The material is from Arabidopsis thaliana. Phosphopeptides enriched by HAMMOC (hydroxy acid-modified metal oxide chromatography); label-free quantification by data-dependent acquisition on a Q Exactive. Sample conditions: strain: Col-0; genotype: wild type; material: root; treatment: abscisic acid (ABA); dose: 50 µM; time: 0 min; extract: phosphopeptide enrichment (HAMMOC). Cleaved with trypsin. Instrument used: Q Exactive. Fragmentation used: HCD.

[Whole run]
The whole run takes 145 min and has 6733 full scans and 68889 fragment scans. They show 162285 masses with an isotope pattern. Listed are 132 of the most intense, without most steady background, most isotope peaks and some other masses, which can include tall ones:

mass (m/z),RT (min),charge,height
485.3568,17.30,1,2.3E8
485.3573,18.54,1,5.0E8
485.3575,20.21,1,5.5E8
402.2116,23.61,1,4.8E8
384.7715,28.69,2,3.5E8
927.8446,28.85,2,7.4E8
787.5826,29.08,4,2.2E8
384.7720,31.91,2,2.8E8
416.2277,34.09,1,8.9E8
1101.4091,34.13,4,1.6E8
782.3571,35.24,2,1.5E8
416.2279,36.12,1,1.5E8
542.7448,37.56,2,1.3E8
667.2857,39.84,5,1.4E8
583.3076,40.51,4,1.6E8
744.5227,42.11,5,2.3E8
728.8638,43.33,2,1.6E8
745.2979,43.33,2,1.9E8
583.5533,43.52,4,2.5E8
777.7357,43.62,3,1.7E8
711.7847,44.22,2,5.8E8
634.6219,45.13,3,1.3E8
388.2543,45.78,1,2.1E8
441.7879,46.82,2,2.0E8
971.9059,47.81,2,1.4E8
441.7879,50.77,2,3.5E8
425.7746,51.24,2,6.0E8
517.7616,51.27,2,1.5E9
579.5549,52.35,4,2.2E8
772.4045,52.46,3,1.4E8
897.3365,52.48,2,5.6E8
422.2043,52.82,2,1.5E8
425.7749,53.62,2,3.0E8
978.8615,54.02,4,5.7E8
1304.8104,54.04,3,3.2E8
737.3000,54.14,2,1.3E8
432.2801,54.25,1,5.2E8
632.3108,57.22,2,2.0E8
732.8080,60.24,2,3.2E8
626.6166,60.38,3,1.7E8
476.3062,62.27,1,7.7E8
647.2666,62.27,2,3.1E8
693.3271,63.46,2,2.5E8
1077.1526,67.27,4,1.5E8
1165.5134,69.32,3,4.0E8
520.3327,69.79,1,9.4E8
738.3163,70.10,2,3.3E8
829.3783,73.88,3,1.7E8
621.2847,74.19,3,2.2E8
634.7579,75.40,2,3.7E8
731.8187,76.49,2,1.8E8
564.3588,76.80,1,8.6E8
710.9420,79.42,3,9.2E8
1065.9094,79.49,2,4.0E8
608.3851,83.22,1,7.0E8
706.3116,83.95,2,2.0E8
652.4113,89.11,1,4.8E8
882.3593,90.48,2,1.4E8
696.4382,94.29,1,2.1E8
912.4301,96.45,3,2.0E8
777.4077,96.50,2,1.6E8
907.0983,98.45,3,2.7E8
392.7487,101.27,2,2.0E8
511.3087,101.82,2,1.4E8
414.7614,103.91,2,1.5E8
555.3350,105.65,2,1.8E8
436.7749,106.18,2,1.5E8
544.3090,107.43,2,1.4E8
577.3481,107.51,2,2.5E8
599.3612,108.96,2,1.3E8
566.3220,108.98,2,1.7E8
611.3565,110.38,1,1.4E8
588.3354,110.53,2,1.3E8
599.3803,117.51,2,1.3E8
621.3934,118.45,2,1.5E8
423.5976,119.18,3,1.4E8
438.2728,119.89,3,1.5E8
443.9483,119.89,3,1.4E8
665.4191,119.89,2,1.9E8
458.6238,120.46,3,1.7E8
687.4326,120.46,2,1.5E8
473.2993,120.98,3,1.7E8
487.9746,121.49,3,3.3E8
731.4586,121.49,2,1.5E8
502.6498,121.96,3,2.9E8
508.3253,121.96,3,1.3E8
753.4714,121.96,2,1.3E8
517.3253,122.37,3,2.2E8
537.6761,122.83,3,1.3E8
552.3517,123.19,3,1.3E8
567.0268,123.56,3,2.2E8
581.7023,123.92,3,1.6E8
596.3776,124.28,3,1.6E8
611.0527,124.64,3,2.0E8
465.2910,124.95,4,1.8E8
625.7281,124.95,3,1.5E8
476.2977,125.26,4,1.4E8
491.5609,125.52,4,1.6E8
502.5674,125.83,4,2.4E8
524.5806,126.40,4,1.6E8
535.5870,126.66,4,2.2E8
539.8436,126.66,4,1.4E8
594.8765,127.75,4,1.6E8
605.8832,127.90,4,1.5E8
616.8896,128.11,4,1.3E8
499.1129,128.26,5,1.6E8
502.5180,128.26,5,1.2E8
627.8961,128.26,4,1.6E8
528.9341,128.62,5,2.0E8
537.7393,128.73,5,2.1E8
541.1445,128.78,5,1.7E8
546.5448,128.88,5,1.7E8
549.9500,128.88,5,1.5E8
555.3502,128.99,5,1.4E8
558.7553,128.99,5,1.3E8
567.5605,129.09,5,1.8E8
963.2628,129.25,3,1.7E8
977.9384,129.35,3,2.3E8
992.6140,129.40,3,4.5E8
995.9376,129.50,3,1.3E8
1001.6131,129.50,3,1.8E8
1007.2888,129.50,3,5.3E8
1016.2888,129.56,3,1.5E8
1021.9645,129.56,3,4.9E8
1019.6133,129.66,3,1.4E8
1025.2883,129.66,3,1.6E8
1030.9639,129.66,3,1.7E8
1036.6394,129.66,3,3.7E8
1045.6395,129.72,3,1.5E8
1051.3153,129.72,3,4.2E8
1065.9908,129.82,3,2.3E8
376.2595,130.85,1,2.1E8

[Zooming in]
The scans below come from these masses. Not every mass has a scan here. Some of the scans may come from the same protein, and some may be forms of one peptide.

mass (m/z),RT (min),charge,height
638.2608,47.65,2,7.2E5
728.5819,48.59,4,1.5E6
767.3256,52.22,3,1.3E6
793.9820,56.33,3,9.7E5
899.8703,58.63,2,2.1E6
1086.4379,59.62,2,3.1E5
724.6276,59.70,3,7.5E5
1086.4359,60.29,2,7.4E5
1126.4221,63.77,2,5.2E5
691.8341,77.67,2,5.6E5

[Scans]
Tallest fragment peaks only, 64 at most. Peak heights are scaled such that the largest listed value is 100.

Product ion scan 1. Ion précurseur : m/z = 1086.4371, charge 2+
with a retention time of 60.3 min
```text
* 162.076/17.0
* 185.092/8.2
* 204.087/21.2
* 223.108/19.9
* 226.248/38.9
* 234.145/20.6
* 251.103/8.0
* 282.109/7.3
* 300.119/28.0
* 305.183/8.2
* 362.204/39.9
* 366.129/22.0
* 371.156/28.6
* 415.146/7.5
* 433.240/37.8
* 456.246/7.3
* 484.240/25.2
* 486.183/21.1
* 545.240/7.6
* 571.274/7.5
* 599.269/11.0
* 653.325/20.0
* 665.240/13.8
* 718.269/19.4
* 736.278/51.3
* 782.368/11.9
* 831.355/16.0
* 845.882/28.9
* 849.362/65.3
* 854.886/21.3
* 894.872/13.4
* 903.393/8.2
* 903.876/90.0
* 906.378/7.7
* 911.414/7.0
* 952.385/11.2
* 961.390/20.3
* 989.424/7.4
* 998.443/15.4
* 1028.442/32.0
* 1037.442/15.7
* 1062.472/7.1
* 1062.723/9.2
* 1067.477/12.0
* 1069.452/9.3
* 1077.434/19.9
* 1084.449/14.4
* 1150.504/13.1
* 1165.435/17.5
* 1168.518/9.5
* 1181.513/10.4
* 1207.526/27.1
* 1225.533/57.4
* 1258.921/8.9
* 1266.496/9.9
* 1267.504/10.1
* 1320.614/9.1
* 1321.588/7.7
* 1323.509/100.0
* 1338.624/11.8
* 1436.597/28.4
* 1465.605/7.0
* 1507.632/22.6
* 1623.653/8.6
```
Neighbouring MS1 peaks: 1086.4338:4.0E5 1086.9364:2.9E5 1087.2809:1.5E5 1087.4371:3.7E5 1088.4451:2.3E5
Rank 1: SYDPSDAIGTS[+79.9663]SEEGYAGASK
How sure: high
Close rivals: SYDPSDAIGTSS[+79.9663]EEGYAGASK [very low]
From: CLIP-associated protein (CLASP, Q8RWY6)
Fragment annotation (first sequence): 185.09 PS internal, 223.11 a2+, 234.15 y2+, 251.10 b2+, 282.11 DPS-H2O internal, 300.12 DPS internal, 305.18 y3+, 362.20 y4+, 366.13 b3+, 371.16 PSDA internal, 415.15 DPSD internal, 433.24 y5+, 484.24 PSDAI internal, 653.33 y7+, 665.24 b6+, 718.27 b7-H2O+, 736.28 b7+, 782.37 y8+, 831.36 b8-H2O+, 849.36 b8+, 854.89 y18-H3PO4++, 894.87 y18-H2O++, 903.88 y18++, 906.38 b9+, 911.41 y9+, 952.39 y19-H2O++, 961.39 y19++, 989.42 b10-H2O+, 998.44 y10+, 1037.44 precursor-H3PO4++, 1077.43 precursor-H2O++, 1165.44 y11+, 1168.52 y12-H3PO4+, 1225.53 y13-H3PO4+, 1266.50 y12+, 1267.50 y12+ 13C, 1323.51 y13+, 1338.62 y14-H3PO4+, 1436.60 y14+, 1507.63 y15+

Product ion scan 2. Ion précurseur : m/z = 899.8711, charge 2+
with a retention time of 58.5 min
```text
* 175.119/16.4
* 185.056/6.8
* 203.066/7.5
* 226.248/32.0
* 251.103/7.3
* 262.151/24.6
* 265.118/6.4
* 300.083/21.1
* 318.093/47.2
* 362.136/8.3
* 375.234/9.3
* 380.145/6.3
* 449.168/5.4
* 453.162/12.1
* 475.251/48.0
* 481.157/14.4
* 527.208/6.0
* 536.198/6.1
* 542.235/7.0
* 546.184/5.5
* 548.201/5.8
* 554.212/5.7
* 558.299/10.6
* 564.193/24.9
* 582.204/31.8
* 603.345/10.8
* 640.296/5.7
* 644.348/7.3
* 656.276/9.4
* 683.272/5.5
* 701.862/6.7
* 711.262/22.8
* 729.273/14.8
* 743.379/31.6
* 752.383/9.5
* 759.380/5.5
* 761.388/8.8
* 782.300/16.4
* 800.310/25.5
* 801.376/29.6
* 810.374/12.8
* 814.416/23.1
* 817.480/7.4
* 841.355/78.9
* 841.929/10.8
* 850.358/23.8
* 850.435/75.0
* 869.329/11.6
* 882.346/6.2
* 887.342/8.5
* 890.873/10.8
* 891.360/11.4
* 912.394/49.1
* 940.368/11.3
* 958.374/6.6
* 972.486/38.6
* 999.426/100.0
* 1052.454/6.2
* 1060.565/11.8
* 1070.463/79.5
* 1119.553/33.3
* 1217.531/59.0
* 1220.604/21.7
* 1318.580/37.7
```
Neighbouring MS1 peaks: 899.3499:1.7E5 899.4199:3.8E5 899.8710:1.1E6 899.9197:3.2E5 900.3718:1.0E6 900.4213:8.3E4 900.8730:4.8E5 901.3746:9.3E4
Rank 1: DSDYTFASAGQNS[+79.9663]ISR
How sure: very high
From: CLIP-associated protein (CLASP, Q8RWY6)
Fragment annotation: 175.12 y1+, 185.06 b2-H2O+, 203.07 b2+, 262.15 y2+, 265.12 YT internal, 300.08 b3-H2O+, 318.09 b3+, 362.14 DYT-H2O internal, 375.23 y3+, 380.15 DYT internal, 453.16 a4+, 481.16 b4+, 542.24 y4+, 554.21 a5+, 558.30 y5-H3PO4+, 564.19 b5-H2O+, 582.20 b5+, 656.28 y5+, 711.26 b6-H2O+, 729.27 b6+, 743.38 y7-H3PO4+, 782.30 b7-H2O+, 800.31 b7+, 814.42 y8-H3PO4+, 841.36 y7+, 869.33 b8-H2O+, 887.34 b8+, 891.36 precursor-NH3++, 912.39 y8+, 940.37 b9-H2O+, 958.37 b9+, 972.49 y10-H3PO4+, 999.43 y9+, 1052.45 y10-H2O+, 1070.46 y10+, 1119.55 y11-H3PO4+, 1217.53 y11+, 1220.60 y12-H3PO4+, 1318.58 y12+

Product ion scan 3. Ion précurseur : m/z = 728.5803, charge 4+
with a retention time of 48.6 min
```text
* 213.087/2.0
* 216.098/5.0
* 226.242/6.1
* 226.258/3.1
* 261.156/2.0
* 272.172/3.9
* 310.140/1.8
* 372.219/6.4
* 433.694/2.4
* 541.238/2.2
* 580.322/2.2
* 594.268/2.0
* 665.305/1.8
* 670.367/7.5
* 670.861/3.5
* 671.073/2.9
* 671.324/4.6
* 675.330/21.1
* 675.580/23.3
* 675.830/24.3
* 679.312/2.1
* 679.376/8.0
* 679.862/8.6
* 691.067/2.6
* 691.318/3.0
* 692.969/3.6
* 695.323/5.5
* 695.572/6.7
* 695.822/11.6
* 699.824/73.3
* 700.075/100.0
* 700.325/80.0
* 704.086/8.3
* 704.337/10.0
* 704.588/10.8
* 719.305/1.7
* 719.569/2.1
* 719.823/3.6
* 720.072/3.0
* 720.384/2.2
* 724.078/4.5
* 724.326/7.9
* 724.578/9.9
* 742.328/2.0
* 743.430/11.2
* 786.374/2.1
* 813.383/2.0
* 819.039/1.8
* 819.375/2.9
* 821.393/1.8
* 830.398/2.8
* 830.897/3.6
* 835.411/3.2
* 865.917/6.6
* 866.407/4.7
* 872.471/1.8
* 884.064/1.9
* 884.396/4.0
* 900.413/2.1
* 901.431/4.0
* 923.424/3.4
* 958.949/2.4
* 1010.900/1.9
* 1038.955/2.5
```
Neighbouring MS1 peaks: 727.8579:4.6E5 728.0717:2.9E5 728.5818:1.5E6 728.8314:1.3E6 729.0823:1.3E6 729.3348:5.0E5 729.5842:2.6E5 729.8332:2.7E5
Rank 1: DPPFHAVAPASNSHTSSAAAESTHS[+79.9663]INK
How sure: moderate
Close rivals: DPPFHAVAPASNSHTSSAAAES[+79.9663]THSINK [very low]
From: CLIP-associated protein (CLASP, Q8RWY6)
Fragment annotation (first sequence): 213.09 b2+, 261.16 y2+, 310.14 b3+, 433.69 y7++, 541.24 y4+, 580.32 y5-H3PO4+, 594.27 b5+, 665.31 b6+, 692.97 y20+++, 699.82 y27++++, 700.08 y27++++ 13C, 700.33 y27++++ 13C2, 704.09 precursor-H3PO4++++, 704.34 precursor-H3PO4++++ 13C, 704.59 precursor-H3PO4++++ 13C2, 724.08 precursor-H2O++++, 724.33 precursor-NH3++++, 724.58 precursor-NH3++++ 13C, 742.33 y14++, 819.04 y24+++, 819.38 y24+++ 13C, 835.41 b8+, 884.40 b26+++, 900.41 y26+++, 923.42 b19++, 958.95 b20++, 1038.96 y20++

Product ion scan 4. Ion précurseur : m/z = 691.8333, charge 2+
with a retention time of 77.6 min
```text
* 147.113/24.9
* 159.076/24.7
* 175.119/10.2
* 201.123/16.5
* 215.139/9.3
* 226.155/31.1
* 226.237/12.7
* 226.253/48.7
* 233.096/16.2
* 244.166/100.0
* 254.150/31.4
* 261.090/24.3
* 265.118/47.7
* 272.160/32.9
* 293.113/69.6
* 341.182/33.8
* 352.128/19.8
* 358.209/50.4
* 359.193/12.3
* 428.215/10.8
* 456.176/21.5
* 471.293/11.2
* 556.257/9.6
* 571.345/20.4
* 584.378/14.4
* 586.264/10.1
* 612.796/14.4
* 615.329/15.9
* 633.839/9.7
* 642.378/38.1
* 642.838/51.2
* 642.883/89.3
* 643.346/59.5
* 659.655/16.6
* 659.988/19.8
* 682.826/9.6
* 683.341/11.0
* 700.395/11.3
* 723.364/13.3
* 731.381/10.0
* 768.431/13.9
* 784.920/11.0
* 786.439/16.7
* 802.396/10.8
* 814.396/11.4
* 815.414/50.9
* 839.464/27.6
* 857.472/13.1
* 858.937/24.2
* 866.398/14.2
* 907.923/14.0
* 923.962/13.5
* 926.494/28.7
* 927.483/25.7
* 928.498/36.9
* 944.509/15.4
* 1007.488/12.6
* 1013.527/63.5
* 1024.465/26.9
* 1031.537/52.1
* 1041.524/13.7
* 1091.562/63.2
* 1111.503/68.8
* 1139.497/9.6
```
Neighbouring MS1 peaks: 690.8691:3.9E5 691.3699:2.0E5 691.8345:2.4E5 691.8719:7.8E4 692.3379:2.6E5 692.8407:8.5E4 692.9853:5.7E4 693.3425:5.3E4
Rank 1: TGISSAS[+79.9663]DLLNPK
How sure: moderate
Close rivals: TGISS[+79.9663]ASDLLNPK [very low]
From: CLIP-associated protein (CLASP, Q8RWY6)
Fragment annotation (first sequence): 147.11 y1+, 159.08 b2+, 201.12 IS internal, 226.16 y2-H2O+, 244.17 y2+, 254.15 b3-H2O+, 272.16 b3+, 341.18 b4-H2O+, 358.21 y3+, 359.19 b4+, 428.22 b5-H2O+, 471.29 y4+, 556.26 y10++, 584.38 y5+, 612.80 y11++, 642.84 precursor-H3PO4++, 682.83 precursor-H2O++, 768.43 y7-H3PO4+, 814.40 b9-H3PO4+, 839.46 y8-H3PO4+, 866.40 y7+, 926.49 y9-H3PO4+, 927.48 b10-H3PO4+, 1013.53 y10-H3PO4+, 1024.47 y9+, 1041.52 b11-H3PO4+, 1111.50 y10+, 1139.50 b11+

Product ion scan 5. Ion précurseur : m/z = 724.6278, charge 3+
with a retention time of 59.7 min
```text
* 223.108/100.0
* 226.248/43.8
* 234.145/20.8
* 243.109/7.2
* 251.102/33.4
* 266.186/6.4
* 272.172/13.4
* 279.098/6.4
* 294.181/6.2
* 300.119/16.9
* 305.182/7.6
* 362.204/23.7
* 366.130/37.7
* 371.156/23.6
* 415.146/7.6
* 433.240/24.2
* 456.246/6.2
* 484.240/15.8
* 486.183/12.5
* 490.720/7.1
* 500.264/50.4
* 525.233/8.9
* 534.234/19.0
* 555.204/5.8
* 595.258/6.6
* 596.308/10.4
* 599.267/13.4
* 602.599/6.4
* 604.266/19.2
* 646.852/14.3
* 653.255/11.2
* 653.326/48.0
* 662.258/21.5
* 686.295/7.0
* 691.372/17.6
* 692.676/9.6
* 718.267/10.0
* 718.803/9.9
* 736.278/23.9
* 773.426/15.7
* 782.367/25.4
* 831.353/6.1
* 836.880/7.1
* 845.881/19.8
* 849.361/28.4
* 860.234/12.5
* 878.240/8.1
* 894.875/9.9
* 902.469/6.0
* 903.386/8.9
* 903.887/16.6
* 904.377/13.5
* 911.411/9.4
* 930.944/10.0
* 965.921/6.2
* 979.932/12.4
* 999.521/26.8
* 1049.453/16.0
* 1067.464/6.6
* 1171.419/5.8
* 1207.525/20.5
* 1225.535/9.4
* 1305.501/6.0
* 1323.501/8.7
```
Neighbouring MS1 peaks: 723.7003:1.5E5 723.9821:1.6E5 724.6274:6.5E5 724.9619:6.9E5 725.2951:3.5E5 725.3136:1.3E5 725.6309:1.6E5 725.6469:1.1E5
Same neutral mass as scan 1, at another charge. A modification may sit on another residue here, which would move the fragments between the two sites. Shared peaks include scan 1's y2+, y3+, y4+, y5+, y7+, y8+, y9+ and y13+.
Rank 1: SYDPSDAIGTSS[+79.9663]EEGYAGASK
How sure: high
Close rivals: SYDPSDAIGTS[+79.9663]SEEGYAGASK [very low]
From: CLIP-associated protein (CLASP, Q8RWY6)
Fragment annotation (first sequence): 223.11 a2+, 234.15 y2+, 251.10 b2+, 279.10 YD internal, 300.12 DPS internal, 305.18 y3+, 362.20 y4+, 366.13 b3+, 371.16 PSDA internal, 415.15 DPSD internal, 433.24 y5+, 484.24 PSDAI internal, 490.72 y10-H3PO4++, 534.23 y11-H3PO4++, 596.31 y6+, 653.26 y13-H2O++, 653.33 y7+, 662.26 y13++, 718.27 b7-H2O+, 718.80 y14++, 736.28 b7+, 782.37 y8+, 831.35 b8-H2O+, 849.36 b8+, 894.88 y18-H2O++, 911.41 y9+, 1067.46 y11-H3PO4+, 1225.54 y13-H3PO4+, 1305.50 y13-H2O+, 1323.50 y13+

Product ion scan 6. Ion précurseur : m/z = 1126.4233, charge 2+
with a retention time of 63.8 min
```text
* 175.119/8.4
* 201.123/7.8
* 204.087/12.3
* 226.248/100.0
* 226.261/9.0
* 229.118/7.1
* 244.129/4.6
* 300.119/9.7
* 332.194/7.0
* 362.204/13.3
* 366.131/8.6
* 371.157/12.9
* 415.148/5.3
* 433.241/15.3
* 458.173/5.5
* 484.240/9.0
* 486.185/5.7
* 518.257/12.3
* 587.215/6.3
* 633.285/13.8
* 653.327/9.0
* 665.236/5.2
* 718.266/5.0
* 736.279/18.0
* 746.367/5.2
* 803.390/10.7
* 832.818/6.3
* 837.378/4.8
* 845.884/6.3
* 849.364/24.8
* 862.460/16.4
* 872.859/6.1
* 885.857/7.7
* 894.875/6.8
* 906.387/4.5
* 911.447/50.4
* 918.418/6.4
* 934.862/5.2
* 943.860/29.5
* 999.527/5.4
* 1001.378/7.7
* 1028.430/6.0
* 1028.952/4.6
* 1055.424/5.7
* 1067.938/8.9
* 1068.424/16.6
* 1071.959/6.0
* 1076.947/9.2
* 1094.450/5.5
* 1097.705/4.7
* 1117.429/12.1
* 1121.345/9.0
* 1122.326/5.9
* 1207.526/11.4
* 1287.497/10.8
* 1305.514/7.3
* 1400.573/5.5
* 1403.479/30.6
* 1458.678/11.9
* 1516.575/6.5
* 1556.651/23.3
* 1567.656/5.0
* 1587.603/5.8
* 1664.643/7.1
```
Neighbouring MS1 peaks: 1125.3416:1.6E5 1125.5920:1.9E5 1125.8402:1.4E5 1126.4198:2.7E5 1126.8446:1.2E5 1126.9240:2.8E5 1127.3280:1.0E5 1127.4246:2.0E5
Against scan 5, the neutral mass is about 79.97 Da heavier. The peaks in common include scan 5's b3+, b7+, b8+, y4+, y5+ and y7+. Moved by the same mass: scan 5's y13+ to 1403.48.
Rank 1: SYDPSDAIGTS[+79.9663]S[+79.9663]EEGYAGASK
How sure: low
Close rivals: SYDPSDAIGT[+79.9663]SS[+79.9663]EEGYAGASK [very low]; SYDPSDAIGT[+79.9663]S[+79.9663]SEEGYAGASK [very low]
From: CLIP-associated protein (CLASP, Q8RWY6)
Fragment annotation (first sequence): 300.12 DPS internal, 362.20 y4+, 366.13 b3+, 371.16 PSDA internal, 415.15 DPSD internal, 433.24 y5+, 484.24 PSDAI internal, 653.33 y7+, 665.24 b6+, 718.27 b7-H2O+, 736.28 b7+, 849.36 b8+, 894.88 y18-H3PO4++, 906.39 b9+, 934.86 y18-H2O++, 943.86 y18++, 1001.38 y19++, 1305.51 y13-H3PO4+, 1403.48 y13+, 1516.58 y14+, 1587.60 y15+

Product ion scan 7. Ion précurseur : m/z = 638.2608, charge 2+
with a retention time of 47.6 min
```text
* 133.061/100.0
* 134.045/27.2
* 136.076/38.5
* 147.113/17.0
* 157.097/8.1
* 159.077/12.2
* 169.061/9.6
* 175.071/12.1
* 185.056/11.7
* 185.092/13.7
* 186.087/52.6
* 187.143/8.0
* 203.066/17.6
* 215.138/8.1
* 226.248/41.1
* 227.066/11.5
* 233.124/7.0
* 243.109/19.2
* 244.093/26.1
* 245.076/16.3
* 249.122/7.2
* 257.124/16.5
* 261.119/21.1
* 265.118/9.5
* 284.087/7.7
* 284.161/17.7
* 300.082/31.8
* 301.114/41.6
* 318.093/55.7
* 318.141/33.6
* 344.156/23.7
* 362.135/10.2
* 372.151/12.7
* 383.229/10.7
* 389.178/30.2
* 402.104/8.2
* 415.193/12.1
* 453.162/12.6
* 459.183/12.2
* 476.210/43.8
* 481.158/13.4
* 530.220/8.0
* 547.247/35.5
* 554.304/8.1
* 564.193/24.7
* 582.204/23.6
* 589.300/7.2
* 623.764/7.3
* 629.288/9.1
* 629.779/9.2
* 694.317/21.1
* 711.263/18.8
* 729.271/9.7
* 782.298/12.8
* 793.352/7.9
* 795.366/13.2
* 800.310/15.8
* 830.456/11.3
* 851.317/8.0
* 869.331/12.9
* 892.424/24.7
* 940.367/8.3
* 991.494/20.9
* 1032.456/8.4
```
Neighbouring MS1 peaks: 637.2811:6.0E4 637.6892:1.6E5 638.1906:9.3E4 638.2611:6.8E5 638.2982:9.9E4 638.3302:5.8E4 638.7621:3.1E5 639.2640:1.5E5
Relative to scan 2, this peptide measures about 523.22 Da lighter. Recurring here: scan 2's b2+, b3+, b4+, b5+, b6+ and b7+. Shifted by that mass: scan 2's y5+ to 133.06 (y1+ here), y7+ to 318.14 (y3+ here), y8+ to 389.18 (y4+ here), y9+ to 476.21 (y5+ here), y10+ to 547.25 (y6+ here).
Rank 1: DSDYTFASAGQN
How sure: very high
From: CLIP-associated protein (CLASP, Q8RWY6)
Fragment annotation: 133.06 y1+, 136.08 immonium Y, 159.08 AS internal, 175.07 a2+, 185.06 b2-H2O+, 186.09 GQ internal, 203.07 b2+, 243.11 y2-H2O+, 244.09 y2-NH3+, 249.12 TF internal, 257.12 AGQ internal, 261.12 y2+, 265.12 YT internal, 300.08 b3-H2O+, 301.11 y3-NH3+, 318.09 b3+, 318.14 y3+, 344.16 SAGQ internal, 372.15 y4-NH3+, 389.18 y4+, 453.16 a4+, 459.18 y5-NH3+, 476.21 y5+, 481.16 b4+, 530.22 y6-NH3+, 547.25 y6+, 564.19 b5-H2O+, 582.20 b5+, 694.32 y7+, 711.26 b6-H2O+, 729.27 b6+, 782.30 b7-H2O+, 795.37 y8+, 800.31 b7+, 869.33 b8-H2O+, 940.37 b9-H2O+

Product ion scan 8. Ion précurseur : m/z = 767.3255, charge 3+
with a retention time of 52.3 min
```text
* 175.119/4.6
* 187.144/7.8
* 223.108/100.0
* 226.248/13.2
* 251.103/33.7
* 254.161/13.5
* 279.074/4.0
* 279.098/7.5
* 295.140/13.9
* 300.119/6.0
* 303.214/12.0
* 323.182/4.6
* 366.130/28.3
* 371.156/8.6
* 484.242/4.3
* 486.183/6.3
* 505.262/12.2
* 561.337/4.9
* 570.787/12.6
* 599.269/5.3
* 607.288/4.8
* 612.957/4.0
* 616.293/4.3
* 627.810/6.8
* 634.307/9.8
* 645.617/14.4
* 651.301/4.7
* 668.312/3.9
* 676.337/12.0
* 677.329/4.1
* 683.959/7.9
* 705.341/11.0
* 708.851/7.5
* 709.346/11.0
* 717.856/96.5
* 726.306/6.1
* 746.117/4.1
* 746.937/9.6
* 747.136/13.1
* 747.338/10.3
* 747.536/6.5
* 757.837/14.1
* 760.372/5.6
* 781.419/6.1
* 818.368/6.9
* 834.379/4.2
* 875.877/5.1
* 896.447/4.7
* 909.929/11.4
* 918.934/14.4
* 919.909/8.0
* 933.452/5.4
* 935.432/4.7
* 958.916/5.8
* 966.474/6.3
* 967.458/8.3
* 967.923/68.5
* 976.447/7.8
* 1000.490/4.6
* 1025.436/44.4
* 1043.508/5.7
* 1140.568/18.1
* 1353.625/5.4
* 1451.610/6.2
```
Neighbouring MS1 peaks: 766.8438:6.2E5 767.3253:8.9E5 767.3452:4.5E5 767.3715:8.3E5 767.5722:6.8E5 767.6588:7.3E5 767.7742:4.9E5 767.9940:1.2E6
Rank 1: SYDPSDAIGT[+79.9663]SSEEGYAGASKK
How sure: low
Close rivals: SYDPSDAIGTSS[+79.9663]EEGYAGASKK [very low]; SYDPSDAIGTS[+79.9663]SEEGYAGASKK [very low]
From: CLIP-associated protein (CLASP, Q8RWY6)
Fragment annotation (first sequence): 223.11 a2+, 251.10 b2+, 279.10 YD internal, 300.12 DPS internal, 366.13 b3+, 371.16 PSDA internal, 484.24 PSDAI internal, 561.34 y6+, 607.29 y12++, 645.62 y19+++, 683.96 y20+++, 726.31 y14++, 781.42 y8+, 818.37 y16++, 875.88 y17++, 918.93 y19-H3PO4++, 958.92 y19-H2O++, 967.92 y19++, 976.45 y20-H3PO4++, 1025.44 y20++, 1353.63 y14-H3PO4+, 1451.61 y14+

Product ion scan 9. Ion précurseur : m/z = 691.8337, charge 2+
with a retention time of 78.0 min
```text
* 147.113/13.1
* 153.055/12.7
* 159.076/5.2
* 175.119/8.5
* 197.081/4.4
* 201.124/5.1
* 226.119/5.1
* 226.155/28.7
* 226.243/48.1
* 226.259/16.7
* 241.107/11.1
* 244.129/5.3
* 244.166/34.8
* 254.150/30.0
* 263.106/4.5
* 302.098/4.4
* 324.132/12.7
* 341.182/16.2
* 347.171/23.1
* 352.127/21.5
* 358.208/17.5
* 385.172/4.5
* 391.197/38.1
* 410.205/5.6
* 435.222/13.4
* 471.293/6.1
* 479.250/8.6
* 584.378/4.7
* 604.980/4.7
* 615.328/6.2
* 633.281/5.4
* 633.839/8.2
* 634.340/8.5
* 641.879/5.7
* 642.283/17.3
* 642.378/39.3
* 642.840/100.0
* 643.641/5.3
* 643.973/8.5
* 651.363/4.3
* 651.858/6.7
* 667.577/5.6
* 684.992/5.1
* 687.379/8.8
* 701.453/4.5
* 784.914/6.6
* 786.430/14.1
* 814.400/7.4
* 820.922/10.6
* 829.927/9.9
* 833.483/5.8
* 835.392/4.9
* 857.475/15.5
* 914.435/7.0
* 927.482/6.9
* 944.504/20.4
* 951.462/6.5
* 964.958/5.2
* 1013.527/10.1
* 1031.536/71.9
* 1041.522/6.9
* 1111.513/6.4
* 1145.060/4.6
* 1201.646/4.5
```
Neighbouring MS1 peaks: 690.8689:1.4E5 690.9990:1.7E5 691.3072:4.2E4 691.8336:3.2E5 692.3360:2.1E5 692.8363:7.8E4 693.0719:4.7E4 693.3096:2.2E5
Rank 1: T[+79.9663]GISSASDLLNPK
How sure: very high
From: CLIP-associated protein (CLASP, Q8RWY6)
Fragment annotation: 147.11 y1+, 159.08 SA internal, 201.12 IS internal, 226.16 y2-H2O+, 244.17 y2+, 254.15 b3-H3PO4+, 324.13 a3+, 341.18 b4-H3PO4+, 352.13 b3+, 358.21 y3+, 471.29 y4+, 584.38 y5+, 642.84 precursor-H3PO4++, 786.43 y7+, 814.40 b9-H3PO4+, 857.48 y8+, 927.48 b10-H3PO4+, 944.50 y9+, 1013.53 y10-H2O+, 1031.54 y10+, 1041.52 b11-H3PO4+, 1201.65 y12+

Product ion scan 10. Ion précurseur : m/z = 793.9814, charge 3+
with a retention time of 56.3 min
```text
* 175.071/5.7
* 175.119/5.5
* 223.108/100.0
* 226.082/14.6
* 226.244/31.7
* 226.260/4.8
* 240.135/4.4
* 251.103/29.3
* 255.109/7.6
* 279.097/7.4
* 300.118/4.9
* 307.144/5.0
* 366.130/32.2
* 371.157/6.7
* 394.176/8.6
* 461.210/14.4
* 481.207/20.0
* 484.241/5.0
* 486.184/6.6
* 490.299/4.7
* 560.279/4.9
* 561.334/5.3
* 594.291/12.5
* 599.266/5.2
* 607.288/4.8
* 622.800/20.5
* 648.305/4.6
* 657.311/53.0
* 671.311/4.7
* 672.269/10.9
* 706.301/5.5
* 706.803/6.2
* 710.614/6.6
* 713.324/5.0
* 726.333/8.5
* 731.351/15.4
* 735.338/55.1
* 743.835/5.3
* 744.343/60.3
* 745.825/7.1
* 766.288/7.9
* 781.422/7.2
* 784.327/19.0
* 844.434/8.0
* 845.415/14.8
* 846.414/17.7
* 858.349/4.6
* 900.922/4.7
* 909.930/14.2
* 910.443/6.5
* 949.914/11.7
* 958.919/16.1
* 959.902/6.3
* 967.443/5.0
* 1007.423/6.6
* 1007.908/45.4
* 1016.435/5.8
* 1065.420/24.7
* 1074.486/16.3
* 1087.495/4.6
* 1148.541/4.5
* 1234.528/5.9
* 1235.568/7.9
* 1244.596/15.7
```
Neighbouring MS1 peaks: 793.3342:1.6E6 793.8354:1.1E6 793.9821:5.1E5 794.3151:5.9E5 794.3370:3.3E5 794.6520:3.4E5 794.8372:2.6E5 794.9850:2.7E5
Against scan 5, this peptide measures about 208.06 Da heavier. Recurring here: scan 5's b2+ and b3+. Moved by the same mass, divided by the ion's charge: scan 5's y13++ to 766.29 (y14++ here).
Rank 1: SYDPSDAIGTS[+79.9663]S[+79.9663]EEGYAGASKK
How sure: low
Close rivals: SYDPSDAIGT[+79.9663]SS[+79.9663]EEGYAGASKK [very low]; SYDPSDAIGT[+79.9663]S[+79.9663]SEEGYAGASKK [very low]
From: CLIP-associated protein (CLASP, Q8RWY6)
Fragment annotation (first sequence): 223.11 a2+, 251.10 b2+, 300.12 DPS internal, 366.13 b3+, 371.16 PSDA internal, 484.24 PSDAI internal, 490.30 y5+, 561.33 y6+, 672.27 y19+++, 710.61 y20+++, 766.29 y14++, 781.42 y8+, 858.35 y16++, 958.92 y19-H3PO4++, 1007.42 b10+, 1007.91 y19++, 1016.44 y20-H3PO4++, 1065.42 y20++

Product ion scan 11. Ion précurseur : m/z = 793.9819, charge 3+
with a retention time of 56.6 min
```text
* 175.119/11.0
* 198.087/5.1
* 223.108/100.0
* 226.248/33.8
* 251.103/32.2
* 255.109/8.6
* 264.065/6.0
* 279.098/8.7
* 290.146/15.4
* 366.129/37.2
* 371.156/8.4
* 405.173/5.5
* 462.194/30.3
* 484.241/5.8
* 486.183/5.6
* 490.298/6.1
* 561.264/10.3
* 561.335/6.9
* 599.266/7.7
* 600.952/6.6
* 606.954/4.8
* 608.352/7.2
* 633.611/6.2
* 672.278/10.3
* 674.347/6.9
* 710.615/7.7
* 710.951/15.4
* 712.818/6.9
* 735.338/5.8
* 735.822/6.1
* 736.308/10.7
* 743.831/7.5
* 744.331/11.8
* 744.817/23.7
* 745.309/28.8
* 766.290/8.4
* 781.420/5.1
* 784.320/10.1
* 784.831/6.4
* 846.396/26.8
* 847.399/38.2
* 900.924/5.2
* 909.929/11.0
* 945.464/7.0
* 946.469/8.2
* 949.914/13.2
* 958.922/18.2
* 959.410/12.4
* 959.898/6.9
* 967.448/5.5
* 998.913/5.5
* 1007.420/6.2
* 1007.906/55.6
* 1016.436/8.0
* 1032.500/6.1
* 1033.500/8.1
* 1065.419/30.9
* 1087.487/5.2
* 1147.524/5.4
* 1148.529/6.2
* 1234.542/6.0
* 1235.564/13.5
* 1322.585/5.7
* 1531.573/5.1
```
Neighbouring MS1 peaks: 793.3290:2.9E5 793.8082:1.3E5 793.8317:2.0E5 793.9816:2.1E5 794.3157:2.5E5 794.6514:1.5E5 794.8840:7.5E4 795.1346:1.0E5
Relative to scan 5, this peptide measures about 208.06 Da heavier. Shared peaks include scan 5's b2+ and b3+. Shifted by that mass, divided by the ion's charge: scan 5's y13+ to 1531.57 (y14+ here), y13++ to 766.29 (y14++ here).
Rank 1: SYDPSDAIGTS[+79.9663]S[+79.9663]EEGYAGASKK
How sure: low
Close rivals: SYDPSDAIGT[+79.9663]SS[+79.9663]EEGYAGASKK [very low]; SYDPSDAIGT[+79.9663]S[+79.9663]SEEGYAGASKK [very low]
From: CLIP-associated protein (CLASP, Q8RWY6)
Fragment annotation (first sequence): 223.11 a2+, 251.10 b2+, 366.13 b3+, 371.16 PSDA internal, 484.24 PSDAI internal, 490.30 y5+, 561.34 y6+, 710.62 y20+++, 710.95 y20+++ 13C, 766.29 y14++, 781.42 y8+, 958.92 y19-H3PO4++, 1007.91 y19++, 1016.44 y20-H3PO4++, 1065.42 y20++, 1531.57 y14+

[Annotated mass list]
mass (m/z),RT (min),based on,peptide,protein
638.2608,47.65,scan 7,DSDYTFASAGQN,CLASP
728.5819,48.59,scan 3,DPPFHAVAPASNSHTSSAAAESTHS[+79.9663]INK (site uncertain),CLASP
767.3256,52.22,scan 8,SYDPSDAIGT[+79.9663]SSEEGYAGASKK (site uncertain),CLASP
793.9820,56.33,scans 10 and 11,SYDPSDAIGTS[+79.9663]S[+79.9663]EEGYAGASKK (site uncertain),CLASP
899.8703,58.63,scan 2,DSDYTFASAGQNS[+79.9663]ISR,CLASP
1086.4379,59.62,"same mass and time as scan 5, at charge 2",SYDPSDAIGTSS[+79.9663]EEGYAGASK (site uncertain),CLASP
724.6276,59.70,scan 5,SYDPSDAIGTSS[+79.9663]EEGYAGASK (site uncertain),CLASP
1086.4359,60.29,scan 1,SYDPSDAIGTS[+79.9663]SEEGYAGASK (site uncertain),CLASP
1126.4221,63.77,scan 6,SYDPSDAIGTS[+79.9663]S[+79.9663]EEGYAGASK (site uncertain),CLASP
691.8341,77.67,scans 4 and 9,T[+79.9663]GISSASDLLNPK,CLASP

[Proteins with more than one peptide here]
- Scans 1, 2, 3, 4, 5, 6, 7, 8, 9, 10 and 11: 6 peptides of CLIP-associated protein (CLASP, Q8RWY6). These scans cover residues 625-652, 1040-1061 and 1112-1140 of its 1439 residues.